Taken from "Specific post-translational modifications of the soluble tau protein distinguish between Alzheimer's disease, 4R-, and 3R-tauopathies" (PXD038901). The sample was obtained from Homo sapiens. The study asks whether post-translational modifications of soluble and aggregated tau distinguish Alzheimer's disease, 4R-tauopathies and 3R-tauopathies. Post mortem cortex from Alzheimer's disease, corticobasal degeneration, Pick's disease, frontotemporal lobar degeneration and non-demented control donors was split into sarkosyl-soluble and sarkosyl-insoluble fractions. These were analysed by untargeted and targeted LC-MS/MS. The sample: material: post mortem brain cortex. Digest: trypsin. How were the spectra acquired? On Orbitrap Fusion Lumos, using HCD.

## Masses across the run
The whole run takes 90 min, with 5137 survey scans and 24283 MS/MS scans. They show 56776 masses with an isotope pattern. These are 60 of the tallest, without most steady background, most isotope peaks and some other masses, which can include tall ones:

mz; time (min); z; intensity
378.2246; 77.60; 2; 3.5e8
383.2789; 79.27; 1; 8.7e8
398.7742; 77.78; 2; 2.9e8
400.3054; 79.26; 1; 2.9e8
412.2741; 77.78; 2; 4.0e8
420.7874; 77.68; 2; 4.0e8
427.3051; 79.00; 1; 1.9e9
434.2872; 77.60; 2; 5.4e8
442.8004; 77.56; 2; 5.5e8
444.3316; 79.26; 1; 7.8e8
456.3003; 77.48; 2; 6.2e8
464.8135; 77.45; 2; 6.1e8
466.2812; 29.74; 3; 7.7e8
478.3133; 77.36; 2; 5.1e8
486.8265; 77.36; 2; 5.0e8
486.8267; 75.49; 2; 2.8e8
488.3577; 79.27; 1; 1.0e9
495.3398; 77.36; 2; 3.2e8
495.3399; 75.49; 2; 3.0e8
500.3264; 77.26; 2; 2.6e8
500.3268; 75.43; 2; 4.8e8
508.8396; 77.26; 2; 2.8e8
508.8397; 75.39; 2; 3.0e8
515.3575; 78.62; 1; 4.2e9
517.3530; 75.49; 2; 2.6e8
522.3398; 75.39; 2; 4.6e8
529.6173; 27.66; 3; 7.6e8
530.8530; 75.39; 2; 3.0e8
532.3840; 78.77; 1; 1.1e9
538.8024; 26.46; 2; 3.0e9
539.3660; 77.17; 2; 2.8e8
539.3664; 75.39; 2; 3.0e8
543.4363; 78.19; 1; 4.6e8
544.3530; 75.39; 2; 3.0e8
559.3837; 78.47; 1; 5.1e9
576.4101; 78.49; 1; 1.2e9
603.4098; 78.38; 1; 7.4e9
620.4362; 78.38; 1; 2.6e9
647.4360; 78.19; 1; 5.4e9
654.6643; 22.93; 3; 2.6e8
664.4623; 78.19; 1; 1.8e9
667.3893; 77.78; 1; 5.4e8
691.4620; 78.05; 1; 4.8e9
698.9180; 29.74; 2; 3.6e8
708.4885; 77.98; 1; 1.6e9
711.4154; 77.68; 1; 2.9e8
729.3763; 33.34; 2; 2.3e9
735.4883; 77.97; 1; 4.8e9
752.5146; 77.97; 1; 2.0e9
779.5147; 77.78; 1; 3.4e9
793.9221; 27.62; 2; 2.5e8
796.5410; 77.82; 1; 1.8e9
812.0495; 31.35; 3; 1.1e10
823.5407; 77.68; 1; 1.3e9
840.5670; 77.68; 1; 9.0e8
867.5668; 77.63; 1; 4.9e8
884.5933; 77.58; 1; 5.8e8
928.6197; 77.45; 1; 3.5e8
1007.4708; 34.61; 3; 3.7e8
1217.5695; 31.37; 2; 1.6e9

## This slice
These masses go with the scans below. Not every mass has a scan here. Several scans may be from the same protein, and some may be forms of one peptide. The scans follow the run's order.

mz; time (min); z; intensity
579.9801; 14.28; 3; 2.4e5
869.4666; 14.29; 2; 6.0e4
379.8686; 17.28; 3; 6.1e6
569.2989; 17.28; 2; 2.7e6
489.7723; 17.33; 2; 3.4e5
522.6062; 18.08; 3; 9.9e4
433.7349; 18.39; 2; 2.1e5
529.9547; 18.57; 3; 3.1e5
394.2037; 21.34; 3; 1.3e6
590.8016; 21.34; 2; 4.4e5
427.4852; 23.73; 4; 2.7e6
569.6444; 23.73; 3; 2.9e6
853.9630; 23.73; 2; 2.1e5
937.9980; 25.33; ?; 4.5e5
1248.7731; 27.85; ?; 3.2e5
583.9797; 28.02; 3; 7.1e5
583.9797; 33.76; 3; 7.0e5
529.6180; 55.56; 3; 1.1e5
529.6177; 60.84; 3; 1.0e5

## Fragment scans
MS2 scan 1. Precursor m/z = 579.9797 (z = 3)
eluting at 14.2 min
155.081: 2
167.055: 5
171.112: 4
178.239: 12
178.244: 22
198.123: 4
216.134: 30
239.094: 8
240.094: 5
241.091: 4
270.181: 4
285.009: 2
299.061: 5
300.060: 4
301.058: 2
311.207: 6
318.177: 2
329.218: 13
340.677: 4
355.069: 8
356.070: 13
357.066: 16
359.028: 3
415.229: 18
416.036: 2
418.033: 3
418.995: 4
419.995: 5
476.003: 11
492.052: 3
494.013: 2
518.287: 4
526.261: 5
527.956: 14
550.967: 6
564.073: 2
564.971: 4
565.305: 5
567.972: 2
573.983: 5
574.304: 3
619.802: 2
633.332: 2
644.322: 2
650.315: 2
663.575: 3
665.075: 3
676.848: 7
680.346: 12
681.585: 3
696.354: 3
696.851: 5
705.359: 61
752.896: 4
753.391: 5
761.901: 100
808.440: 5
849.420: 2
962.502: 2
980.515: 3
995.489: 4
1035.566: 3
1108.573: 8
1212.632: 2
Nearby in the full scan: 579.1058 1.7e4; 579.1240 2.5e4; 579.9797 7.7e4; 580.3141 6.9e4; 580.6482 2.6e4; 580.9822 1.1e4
Interpretation: SKIGSTENLKHQPGGGK
Confidence in the match: very high, 99%
Ion assignments:
- int. PG, 155.08
- int. IG, 171.11
- b(2)-H2O, 198.12
- b(2), 216.13
- b(3)-H2O, 311.21
- y(4), 318.18
- b(3), 329.22
- y(7)²⁺, 340.68
- y(5), 415.23
- y(10)²⁺, 518.29
- y(6)-NH3, 526.26
- y(16)³⁺, 550.97
- precursor-NH3³⁺, 574.30
- y(12)²⁺, 633.33
- y(13)²⁺, 676.85
- y(7), 680.35
- y(14)-H2O²⁺, 696.35
- y(14)-NH3²⁺, 696.85
- y(14)²⁺, 705.36
- y(15)-H2O²⁺, 752.90
- y(15)-NH3²⁺, 753.39
- y(15)²⁺, 761.90
- y(8), 808.44
- y(10), 1035.57

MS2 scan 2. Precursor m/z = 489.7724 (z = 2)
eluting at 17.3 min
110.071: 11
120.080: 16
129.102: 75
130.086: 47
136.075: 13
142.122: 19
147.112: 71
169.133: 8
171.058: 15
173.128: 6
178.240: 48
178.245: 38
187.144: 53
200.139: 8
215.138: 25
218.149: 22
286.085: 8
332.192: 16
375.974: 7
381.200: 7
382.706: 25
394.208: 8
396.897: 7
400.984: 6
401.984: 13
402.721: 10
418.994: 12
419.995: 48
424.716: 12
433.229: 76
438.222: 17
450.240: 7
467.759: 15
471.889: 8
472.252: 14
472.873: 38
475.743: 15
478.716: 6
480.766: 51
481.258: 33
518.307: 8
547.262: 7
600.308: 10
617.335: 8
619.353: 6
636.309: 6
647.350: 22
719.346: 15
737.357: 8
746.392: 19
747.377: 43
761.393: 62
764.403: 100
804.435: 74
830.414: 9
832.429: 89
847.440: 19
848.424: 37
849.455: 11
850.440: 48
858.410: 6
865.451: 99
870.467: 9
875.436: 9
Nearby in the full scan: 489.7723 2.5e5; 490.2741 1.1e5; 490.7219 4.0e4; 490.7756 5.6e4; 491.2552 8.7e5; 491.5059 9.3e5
Interpretation: LTFRENAK
Confidence in the match: very high, 99%
Ion assignments:
- imm. F, 120.08
- y(1)-H2O, 129.10
- y(1)-NH3, 130.09
- y(1), 147.11
- a(2), 187.14
- y(2)-H2O, 200.14
- b(2), 215.14
- y(2), 218.15
- y(3), 332.19
- b(6)²⁺, 381.20
- y(6)²⁺, 382.71
- y(7)-NH3²⁺, 424.72
- y(7)²⁺, 433.23
- precursor-H2O²⁺, 480.77
- precursor-NH3²⁺, 481.26
- b(4), 518.31
- int. FREN, 547.26
- y(5)-NH3, 600.31
- y(5), 617.34
- a(5), 619.35
- b(5), 647.35
- y(6)-H2O, 746.39
- y(6)-NH3, 747.38
- b(6), 761.39
- y(6), 764.40
- a(7), 804.44
- b(7), 832.43
- y(7)-H2O, 847.44
- y(7)-NH3, 848.42
- y(7), 865.45

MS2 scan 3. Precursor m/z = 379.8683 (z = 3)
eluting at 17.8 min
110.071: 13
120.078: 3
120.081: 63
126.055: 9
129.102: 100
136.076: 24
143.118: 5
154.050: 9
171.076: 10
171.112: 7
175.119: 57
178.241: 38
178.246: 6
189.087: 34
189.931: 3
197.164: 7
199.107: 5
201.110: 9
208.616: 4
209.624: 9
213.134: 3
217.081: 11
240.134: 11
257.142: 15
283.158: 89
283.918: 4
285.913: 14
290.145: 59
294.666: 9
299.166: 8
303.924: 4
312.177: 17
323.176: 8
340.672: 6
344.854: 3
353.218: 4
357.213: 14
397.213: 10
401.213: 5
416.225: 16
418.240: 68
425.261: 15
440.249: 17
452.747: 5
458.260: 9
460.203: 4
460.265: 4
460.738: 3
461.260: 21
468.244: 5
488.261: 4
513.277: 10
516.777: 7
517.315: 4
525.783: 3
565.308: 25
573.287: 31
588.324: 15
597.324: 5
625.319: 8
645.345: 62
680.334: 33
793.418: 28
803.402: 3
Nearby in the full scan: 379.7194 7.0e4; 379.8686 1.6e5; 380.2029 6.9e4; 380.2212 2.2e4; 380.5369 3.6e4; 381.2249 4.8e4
Interpretation: SEKLDFKDR
Confidence in the match: very high, 99%
Ion assignments:
- imm. F, 120.08
- y(1), 175.12
- a(2), 189.09
- y(3)-NH3²⁺, 201.11
- y(3)²⁺, 209.62
- b(2), 217.08
- y(4)²⁺, 283.16
- y(2), 290.15
- y(5)²⁺, 340.67
- int. KLD, 357.21
- y(6)²⁺, 397.21
- y(3)-NH3, 401.21
- y(3), 418.24
- b(4)-H2O, 440.25
- y(7)-NH3²⁺, 452.75
- b(4), 458.26
- y(7)²⁺, 461.26
- y(8)-H2O²⁺, 516.78
- y(8)²⁺, 525.78
- y(4), 565.31
- b(5), 573.29
- y(5), 680.33
- y(6), 793.42

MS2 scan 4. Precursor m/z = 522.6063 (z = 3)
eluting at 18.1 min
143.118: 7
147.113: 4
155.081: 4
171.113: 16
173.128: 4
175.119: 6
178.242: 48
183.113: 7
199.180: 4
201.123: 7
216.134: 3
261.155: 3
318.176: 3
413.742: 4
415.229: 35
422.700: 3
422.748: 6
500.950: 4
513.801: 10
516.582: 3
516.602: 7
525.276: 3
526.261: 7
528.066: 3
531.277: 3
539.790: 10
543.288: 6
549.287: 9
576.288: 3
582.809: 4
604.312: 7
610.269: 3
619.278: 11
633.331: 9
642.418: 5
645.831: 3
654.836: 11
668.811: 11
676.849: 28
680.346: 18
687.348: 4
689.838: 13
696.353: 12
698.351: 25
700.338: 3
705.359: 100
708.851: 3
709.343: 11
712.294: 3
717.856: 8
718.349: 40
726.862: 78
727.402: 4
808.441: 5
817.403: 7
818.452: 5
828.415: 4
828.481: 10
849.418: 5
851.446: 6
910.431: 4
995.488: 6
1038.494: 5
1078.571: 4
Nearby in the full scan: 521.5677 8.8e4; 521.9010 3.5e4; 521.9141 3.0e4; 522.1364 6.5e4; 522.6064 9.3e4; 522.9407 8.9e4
Compared with scan 1, this peptide measures about 172.12 Da lighter. The peaks in common include that scan's y(4), y(5) and y(7).
Interpretation: IGSTENLK[+43.0058]HQPGGGK
Confidence in the match: high, 85%
Ion assignments:
- a(2), 143.12
- y(1), 147.11
- int. PG, 155.08
- b(2), 171.11
- y(3), 261.16
- y(4), 318.18
- y(5), 415.23
- precursor-H2O³⁺, 516.60
- y(6)-NH3, 526.26
- y(10)-NH3²⁺, 531.28
- y(10)²⁺, 539.79
- y(6), 543.29
- b(10)²⁺, 576.29
- y(11)²⁺, 604.31
- y(12)-H2O²⁺, 645.83
- y(12)²⁺, 654.84
- y(7), 680.35
- y(13)-NH3²⁺, 689.84
- y(13)²⁺, 698.35
- y(14)-H2O²⁺, 717.86
- y(14)-NH3²⁺, 718.35
- y(14)²⁺, 726.86
- y(8), 851.45
- y(10), 1078.57

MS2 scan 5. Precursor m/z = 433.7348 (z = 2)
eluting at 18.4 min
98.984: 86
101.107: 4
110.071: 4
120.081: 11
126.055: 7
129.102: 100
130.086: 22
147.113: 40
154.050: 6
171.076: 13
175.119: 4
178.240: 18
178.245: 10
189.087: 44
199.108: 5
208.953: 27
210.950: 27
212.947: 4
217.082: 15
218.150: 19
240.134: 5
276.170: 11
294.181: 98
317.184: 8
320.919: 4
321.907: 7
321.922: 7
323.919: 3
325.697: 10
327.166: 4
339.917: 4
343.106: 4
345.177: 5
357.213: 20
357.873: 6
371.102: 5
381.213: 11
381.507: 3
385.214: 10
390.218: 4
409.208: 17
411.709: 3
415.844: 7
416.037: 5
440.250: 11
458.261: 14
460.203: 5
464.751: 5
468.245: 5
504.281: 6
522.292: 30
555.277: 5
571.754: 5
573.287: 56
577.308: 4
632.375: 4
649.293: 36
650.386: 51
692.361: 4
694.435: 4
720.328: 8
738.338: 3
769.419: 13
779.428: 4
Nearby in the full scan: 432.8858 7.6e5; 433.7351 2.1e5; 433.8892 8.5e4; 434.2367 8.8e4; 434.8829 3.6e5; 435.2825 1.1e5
Compared with scan 3, the neutral mass is about 271.13 Da lighter. The peaks in common include scan 3's b(2), b(4) and b(5). Shifted by that mass, divided by the ion's charge: that scan's y(3) to 147.11 (y(1) here), y(4) to 294.18 (y(2) here), y(5) to 409.21 (y(3) here), y(6) to 522.29 (y(4) here), y(7)²⁺ to 325.70 (y(5)²⁺ here).
Interpretation: SEKLDFK
Confidence in the match: very high, 99%
Ion assignments:
- imm. K, 101.11
- imm. F, 120.08
- y(1)-H2O, 129.10
- y(1)-NH3, 130.09
- y(1), 147.11
- a(2), 189.09
- b(2), 217.08
- y(2)-H2O, 276.17
- y(2), 294.18
- a(3), 317.18
- y(5)²⁺, 325.70
- b(3)-H2O, 327.17
- b(3), 345.18
- int. KLD, 357.21
- y(6)-H2O²⁺, 381.21
- y(6)²⁺, 390.22
- y(3), 409.21
- b(4)-H2O, 440.25
- b(4), 458.26
- y(4)-H2O, 504.28
- y(4), 522.29
- b(5)-H2O, 555.28
- b(5), 573.29
- y(5)-H2O, 632.38
- y(5), 650.39
- y(6), 779.43

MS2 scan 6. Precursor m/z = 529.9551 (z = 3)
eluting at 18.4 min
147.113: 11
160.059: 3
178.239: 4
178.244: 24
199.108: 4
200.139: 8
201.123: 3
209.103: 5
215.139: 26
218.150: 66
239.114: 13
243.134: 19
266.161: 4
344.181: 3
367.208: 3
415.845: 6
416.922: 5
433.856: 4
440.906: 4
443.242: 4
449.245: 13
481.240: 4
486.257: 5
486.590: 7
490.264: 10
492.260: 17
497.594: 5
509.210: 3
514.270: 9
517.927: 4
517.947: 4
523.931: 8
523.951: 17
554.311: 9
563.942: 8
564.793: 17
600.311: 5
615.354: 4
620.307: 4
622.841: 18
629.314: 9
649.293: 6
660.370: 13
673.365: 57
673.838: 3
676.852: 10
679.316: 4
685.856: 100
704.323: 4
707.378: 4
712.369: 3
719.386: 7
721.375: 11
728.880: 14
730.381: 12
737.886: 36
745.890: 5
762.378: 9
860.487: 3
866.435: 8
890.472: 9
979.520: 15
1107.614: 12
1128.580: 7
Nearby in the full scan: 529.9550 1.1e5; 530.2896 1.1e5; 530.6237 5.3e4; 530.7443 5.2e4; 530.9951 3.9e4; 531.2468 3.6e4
Compared with scan 2, this peptide measures about 609.31 Da heavier. Shared peaks include scan 2's y(1) and y(2). Moved by the same mass, divided by the ion's charge: scan 2's b(6)²⁺ to 685.86 (b(11)²⁺ here), y(7)²⁺ to 737.89 (y(12)²⁺ here).
Interpretation: IETHKLTFREN[+0.9840]AK
Confidence in the match: very high, 99%
Ion assignments:
- y(1), 147.11
- y(2)-H2O, 200.14
- y(2)-NH3, 201.12
- a(2), 215.14
- y(2), 218.15
- int. TH, 239.11
- b(2), 243.13
- int. HK, 266.16
- b(3), 344.18
- int. THK, 367.21
- y(11)³⁺, 449.25
- b(4), 481.24
- y(8)²⁺, 490.26
- y(12)³⁺, 492.26
- precursor-H2O³⁺, 523.95
- y(9)²⁺, 554.31
- y(5)-H2O, 600.31
- y(10)²⁺, 622.84
- y(11)²⁺, 673.37
- b(11)-H2O²⁺, 676.85
- b(11)²⁺, 685.86
- b(12)-H2O²⁺, 712.37
- b(12)²⁺, 721.38
- y(12)-H2O²⁺, 728.88
- y(12)²⁺, 737.89
- y(7), 866.44
- y(8), 979.52
- y(9), 1107.61

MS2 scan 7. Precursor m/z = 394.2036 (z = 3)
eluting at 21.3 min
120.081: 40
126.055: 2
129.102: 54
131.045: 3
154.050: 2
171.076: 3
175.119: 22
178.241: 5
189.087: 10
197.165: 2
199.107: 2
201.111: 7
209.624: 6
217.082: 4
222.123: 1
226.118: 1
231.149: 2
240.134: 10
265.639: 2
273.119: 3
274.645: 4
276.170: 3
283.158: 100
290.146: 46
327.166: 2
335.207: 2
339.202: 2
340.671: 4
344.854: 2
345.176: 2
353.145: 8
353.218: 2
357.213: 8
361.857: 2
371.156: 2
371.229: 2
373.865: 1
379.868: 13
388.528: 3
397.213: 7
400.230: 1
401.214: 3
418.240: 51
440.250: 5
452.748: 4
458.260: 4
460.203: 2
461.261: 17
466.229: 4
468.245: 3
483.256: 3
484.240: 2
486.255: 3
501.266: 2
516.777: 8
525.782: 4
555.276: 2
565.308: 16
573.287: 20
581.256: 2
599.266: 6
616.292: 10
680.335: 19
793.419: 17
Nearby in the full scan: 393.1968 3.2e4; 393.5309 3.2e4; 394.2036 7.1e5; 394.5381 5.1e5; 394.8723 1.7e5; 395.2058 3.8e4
Relative to scan 3, the neutral mass is about 43.01 Da heavier. Shared peaks include scan 3's y(4), y(4)²⁺, y(5), y(5)²⁺, y(6), y(6)²⁺, y(7)²⁺ and y(8)²⁺. Moved by the same mass: that scan's b(4) to 501.27, b(5) to 616.29.
Interpretation: [+43.0058]-SEKLDFKDR
Confidence in the match: high, 90%
Ion assignments:
- imm. F, 120.08
- b(1), 131.05
- y(1), 175.12
- y(3)-NH3²⁺, 201.11
- y(3)²⁺, 209.62
- y(2)-NH3, 273.12
- y(4)-NH3²⁺, 274.65
- int. FK, 276.17
- y(4)²⁺, 283.16
- y(2), 290.15
- y(5)²⁺, 340.67
- int. EKL-H2O, 353.22
- int. KLD, 357.21
- b(3)-NH3, 371.16
- int. EKL, 371.23
- precursor-NH3³⁺, 388.53
- y(6)²⁺, 397.21
- y(3)-H2O, 400.23
- y(3)-NH3, 401.21
- y(3), 418.24
- y(7)-NH3²⁺, 452.75
- y(7)²⁺, 461.26
- b(4)-H2O, 483.26
- b(4)-NH3, 484.24
- int. EKLD, 486.26
- b(4), 501.27
- y(8)-H2O²⁺, 516.78
- y(8)²⁺, 525.78
- y(4), 565.31
- b(5)-NH3, 599.27
- b(5), 616.29
- y(5), 680.34
- y(6), 793.42

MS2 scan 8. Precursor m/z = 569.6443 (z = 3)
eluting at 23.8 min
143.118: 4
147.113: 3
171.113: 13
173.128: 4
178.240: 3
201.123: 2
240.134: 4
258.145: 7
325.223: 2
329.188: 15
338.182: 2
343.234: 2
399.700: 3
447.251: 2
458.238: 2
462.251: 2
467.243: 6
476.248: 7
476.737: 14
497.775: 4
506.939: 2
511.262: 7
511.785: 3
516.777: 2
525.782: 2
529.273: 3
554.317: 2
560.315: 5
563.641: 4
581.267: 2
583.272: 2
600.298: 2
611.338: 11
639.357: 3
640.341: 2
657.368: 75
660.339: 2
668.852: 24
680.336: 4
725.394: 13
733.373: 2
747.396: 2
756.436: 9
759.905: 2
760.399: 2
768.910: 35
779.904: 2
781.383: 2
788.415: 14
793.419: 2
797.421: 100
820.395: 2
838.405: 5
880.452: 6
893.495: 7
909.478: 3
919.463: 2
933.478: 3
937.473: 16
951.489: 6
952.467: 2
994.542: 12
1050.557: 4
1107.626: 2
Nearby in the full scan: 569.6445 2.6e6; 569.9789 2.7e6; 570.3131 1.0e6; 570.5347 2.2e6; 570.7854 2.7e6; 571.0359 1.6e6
Interpretation: IGSLDNITHVPGGGNKK
Confidence in the match: very high, 99%
Ion assignments:
- a(2), 143.12
- y(1), 147.11
- b(2), 171.11
- int. SL-CO, 173.13
- int. SL, 201.12
- b(3)-H2O, 240.13
- b(3), 258.15
- y(7)²⁺, 329.19
- int. THV, 338.18
- y(9)²⁺, 447.25
- b(9)-H2O²⁺, 467.24
- b(9)²⁺, 476.25
- y(10)²⁺, 497.78
- int. PGGGNK, 511.26
- b(10)-H2O²⁺, 516.78
- b(10)²⁺, 525.78
- y(11)²⁺, 554.32
- y(6), 560.32
- precursor-H2O³⁺, 563.64
- b(6)-NH3, 583.27
- b(6), 600.30
- y(12)²⁺, 611.34
- y(7)-NH3, 640.34
- y(7), 657.37
- y(13)-NH3²⁺, 660.34
- y(13)²⁺, 668.85
- y(14)²⁺, 725.39
- y(8), 756.44
- y(15)-H2O²⁺, 759.91
- y(15)-NH3²⁺, 760.40
- y(15)²⁺, 768.91
- y(16)-H2O²⁺, 788.42
- y(16)²⁺, 797.42
- y(9), 893.50
- b(9)-H2O, 933.48
- b(9), 951.49
- y(10), 994.54
- b(10), 1050.56
- y(11), 1107.63

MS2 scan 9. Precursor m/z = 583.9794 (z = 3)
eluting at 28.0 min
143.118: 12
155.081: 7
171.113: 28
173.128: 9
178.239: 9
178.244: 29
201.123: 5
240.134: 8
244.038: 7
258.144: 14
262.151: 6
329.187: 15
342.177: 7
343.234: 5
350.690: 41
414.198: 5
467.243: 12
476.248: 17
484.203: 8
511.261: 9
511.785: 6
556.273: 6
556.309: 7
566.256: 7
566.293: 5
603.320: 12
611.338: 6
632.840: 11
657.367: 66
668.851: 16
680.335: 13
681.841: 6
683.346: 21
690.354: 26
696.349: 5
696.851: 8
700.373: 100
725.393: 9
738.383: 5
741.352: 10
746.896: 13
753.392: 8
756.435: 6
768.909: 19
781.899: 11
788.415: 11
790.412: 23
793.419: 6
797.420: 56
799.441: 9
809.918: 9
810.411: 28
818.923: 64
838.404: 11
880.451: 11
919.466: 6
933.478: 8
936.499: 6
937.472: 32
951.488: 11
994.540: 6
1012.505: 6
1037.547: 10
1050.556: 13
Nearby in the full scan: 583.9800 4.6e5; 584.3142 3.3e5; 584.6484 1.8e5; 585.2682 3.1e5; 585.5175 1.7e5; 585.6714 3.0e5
Interpretation: IGSLDNITHVPGGGNK[+43.0058]K
Confidence in the match: low, 50%
Next best: IGSLDNITHVPGGGNKK[+43.0058], low, 40%
These differ only in where the modification sits.
Ion assignments (top candidate):
- a(2), 143.12
- int. PG, 155.08
- b(2), 171.11
- int. SL-CO, 173.13
- int. SL, 201.12
- b(3)-H2O, 240.13
- b(3), 258.14
- y(7)-NH3²⁺, 342.18
- y(7)²⁺, 350.69
- b(9)-H2O²⁺, 467.24
- b(9)²⁺, 476.25
- y(6), 603.32
- y(12)²⁺, 632.84
- y(13)-NH3²⁺, 681.84
- y(7)-NH3, 683.35
- y(13)²⁺, 690.35
- b(7)-NH3, 696.35
- y(7), 700.37
- y(14)-NH3²⁺, 738.38
- y(14)²⁺, 746.90
- y(15)-NH3²⁺, 781.90
- y(15)²⁺, 790.41
- y(8), 799.44
- y(16)-H2O²⁺, 809.92
- y(16)-NH3²⁺, 810.41
- y(16)²⁺, 818.92
- y(9)-NH3, 919.47
- b(9)-H2O, 933.48
- y(9), 936.50
- b(9), 951.49
- y(10), 1037.55
- b(10), 1050.56

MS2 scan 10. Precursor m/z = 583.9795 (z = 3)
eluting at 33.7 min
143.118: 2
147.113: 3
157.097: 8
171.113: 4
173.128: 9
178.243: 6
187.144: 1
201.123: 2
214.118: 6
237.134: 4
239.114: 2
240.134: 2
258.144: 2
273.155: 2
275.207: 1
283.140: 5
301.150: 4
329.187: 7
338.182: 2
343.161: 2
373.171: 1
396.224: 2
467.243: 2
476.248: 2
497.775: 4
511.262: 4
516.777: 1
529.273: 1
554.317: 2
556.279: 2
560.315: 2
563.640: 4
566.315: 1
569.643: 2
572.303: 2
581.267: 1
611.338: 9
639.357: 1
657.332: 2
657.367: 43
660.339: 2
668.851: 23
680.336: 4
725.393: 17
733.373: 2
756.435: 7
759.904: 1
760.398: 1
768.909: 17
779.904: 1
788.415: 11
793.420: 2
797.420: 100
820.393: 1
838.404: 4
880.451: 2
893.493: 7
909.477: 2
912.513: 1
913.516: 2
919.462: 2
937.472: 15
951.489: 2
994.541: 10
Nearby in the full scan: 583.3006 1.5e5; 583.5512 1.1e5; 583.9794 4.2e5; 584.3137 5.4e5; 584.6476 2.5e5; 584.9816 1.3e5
Against scan 8, this peptide measures about 43.01 Da heavier. Shared peaks include scan 8's y(10), y(10)²⁺, y(11)²⁺, y(12)²⁺, y(13)²⁺, y(14)²⁺, y(15)²⁺ and y(16)²⁺. Moved by the same mass: that scan's b(2) to 214.12, b(3) to 301.15.
Interpretation: [+43.0058]-IGSLDNITHVPGGGNKK
Confidence in the match: moderate, 80%
Ion assignments:
- y(1), 147.11
- b(1), 157.10
- int. SL-CO, 173.13
- int. SL, 201.12
- b(2), 214.12
- int. HV, 237.13
- int. TH, 239.11
- int. GSL-H2O, 240.13
- int. GSL, 258.14
- a(3), 273.16
- y(2), 275.21
- b(3)-H2O, 283.14
- b(3), 301.15
- y(7)²⁺, 329.19
- int. THV, 338.18
- int. LDN, 343.16
- int. GSLD, 373.17
- b(4)-H2O, 396.22
- y(10)²⁺, 497.78
- int. PGGGNK, 511.26
- y(11)²⁺, 554.32
- y(6), 560.32
- y(12)²⁺, 611.34
- y(7), 657.37
- y(13)-NH3²⁺, 660.34
- y(13)²⁺, 668.85
- y(14)²⁺, 725.39
- y(8), 756.44
- y(15)-H2O²⁺, 759.90
- y(15)-NH3²⁺, 760.40
- y(15)²⁺, 768.91
- y(16)-H2O²⁺, 788.42
- y(16)²⁺, 797.42
- y(9), 893.49
- y(10), 994.54

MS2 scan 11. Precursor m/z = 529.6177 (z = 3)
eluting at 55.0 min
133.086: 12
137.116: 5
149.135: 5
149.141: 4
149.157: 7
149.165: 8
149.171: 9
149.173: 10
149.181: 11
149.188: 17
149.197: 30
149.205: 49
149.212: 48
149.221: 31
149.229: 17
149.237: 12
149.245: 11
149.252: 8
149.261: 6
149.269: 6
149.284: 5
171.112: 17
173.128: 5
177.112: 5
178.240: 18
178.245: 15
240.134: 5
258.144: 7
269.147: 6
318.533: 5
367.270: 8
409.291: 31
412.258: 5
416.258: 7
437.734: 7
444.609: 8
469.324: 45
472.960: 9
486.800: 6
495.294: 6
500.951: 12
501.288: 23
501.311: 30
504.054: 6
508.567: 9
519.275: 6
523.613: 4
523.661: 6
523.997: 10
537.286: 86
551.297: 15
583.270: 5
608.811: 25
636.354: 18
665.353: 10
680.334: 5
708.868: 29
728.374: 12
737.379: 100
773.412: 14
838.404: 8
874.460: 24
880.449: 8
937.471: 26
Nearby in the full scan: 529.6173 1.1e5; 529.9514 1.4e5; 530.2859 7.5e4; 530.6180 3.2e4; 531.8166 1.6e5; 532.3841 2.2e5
Relative to scan 8, this peptide measures about 120.08 Da lighter. The peaks in common include that scan's b(2) and b(3). Moved by the same mass, divided by the ion's charge: that scan's y(7) to 537.29 (y(6) here), y(7)²⁺ to 269.15 (y(6)²⁺ here), y(8) to 636.35 (y(7) here), y(9) to 773.41 (y(8) here), y(10) to 874.46 (y(9) here).
Interpretation: IGSLDNITHVPGGGNK[+8.0142]
Confidence in the match: very high, 99%
Ion assignments:
- y(1)-H2O, 137.12
- b(2), 171.11
- b(3)-H2O, 240.13
- b(3), 258.14
- y(6)²⁺, 269.15
- y(9)²⁺, 437.73
- precursor-H2O³⁺, 523.61
- y(6), 537.29
- y(11)²⁺, 551.30
- b(6)-NH3, 583.27
- y(12)²⁺, 608.81
- y(7), 636.35
- y(13)²⁺, 665.35
- y(14)²⁺, 708.87
- y(15)-H2O²⁺, 728.37
- y(15)²⁺, 737.38
- y(8), 773.41
- y(9), 874.46

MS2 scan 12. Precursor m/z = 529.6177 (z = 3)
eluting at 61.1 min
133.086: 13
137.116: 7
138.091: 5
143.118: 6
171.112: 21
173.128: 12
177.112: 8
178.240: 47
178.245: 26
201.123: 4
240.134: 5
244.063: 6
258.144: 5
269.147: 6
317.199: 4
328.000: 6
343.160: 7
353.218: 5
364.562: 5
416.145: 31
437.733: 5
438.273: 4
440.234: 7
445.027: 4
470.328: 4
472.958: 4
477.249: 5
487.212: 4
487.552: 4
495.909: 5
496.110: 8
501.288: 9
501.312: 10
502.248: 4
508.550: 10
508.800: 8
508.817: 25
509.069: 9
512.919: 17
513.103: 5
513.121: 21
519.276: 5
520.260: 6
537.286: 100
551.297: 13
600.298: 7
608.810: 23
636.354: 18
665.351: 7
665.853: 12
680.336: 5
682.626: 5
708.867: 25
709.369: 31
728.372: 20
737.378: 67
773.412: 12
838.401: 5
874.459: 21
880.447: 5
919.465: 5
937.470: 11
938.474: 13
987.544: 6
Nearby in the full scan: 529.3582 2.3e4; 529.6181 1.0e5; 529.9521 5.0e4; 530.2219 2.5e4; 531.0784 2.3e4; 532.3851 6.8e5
The same precursor as scan 11, but 6 min later. Recurring here: that scan's y(8), y(9), y(9)²⁺, y(11)²⁺, y(12)²⁺, y(13)²⁺, y(14)²⁺ and y(15)²⁺.
Interpretation: IGSLDNITHVPGGGNK[+8.0142]
Confidence in the match: very high, 99%
Ion assignments:
- y(1)-H2O, 137.12
- a(2), 143.12
- b(2), 171.11
- int. SL-CO, 173.13
- int. SL, 201.12
- b(3)-H2O, 240.13
- b(3), 258.14
- y(6)²⁺, 269.15
- int. LDN, 343.16
- b(4)-H2O, 353.22
- y(9)²⁺, 437.73
- y(5), 440.23
- y(6)-NH3, 520.26
- y(6), 537.29
- y(11)²⁺, 551.30
- b(6), 600.30
- y(12)²⁺, 608.81
- y(7), 636.35
- y(13)²⁺, 665.35
- y(14)²⁺, 708.87
- y(14)²⁺ M+1, 709.37
- y(15)-H2O²⁺, 728.37
- y(15)²⁺, 737.38
- y(8), 773.41
- y(9), 874.46
- y(10), 987.54

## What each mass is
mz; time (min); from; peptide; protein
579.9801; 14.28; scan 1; SKIGSTENLKHQPGGGK; MAPT
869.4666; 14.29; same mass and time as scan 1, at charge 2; SKIGSTENLKHQPGGGK; MAPT
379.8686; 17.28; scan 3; SEKLDFKDR; MAPT
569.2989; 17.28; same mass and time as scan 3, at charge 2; SEKLDFKDR; MAPT
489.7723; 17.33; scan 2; LTFRENAK; MAPT
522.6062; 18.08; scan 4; IGSTENLK[+43.0058]HQPGGGK; MAPT
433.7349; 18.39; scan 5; SEKLDFK; MAPT
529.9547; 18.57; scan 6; IETHKLTFREN[+0.9840]AK; MAPT
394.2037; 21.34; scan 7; [+43.0058]-SEKLDFKDR; MAPT
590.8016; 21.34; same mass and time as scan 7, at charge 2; [+43.0058]-SEKLDFKDR; MAPT
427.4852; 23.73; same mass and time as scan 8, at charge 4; IGSLDNITHVPGGGNKK; MAPT
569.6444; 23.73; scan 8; IGSLDNITHVPGGGNKK; MAPT
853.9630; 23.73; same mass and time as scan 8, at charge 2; IGSLDNITHVPGGGNKK; MAPT
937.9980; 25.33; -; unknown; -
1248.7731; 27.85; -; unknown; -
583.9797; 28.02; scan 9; IGSLDNITHVPGGGNK[+43.0058]K (site uncertain); MAPT
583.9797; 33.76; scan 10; [+43.0058]-IGSLDNITHVPGGGNKK (uncertain); MAPT, if the peptide is right
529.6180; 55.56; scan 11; IGSLDNITHVPGGGNK[+8.0142]; MAPT
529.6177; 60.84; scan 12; IGSLDNITHVPGGGNK[+8.0142]; MAPT

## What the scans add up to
- Scans 1, 2, 3, 4, 5, 6, 7, 8, 9, 11 and 12: 8 peptides of Microtubule-associated protein tau (MAPT, P10636). These scans cover residues 575-591, 658-666 and 671-700 of its 758 residues. Scan 10 may belong here too.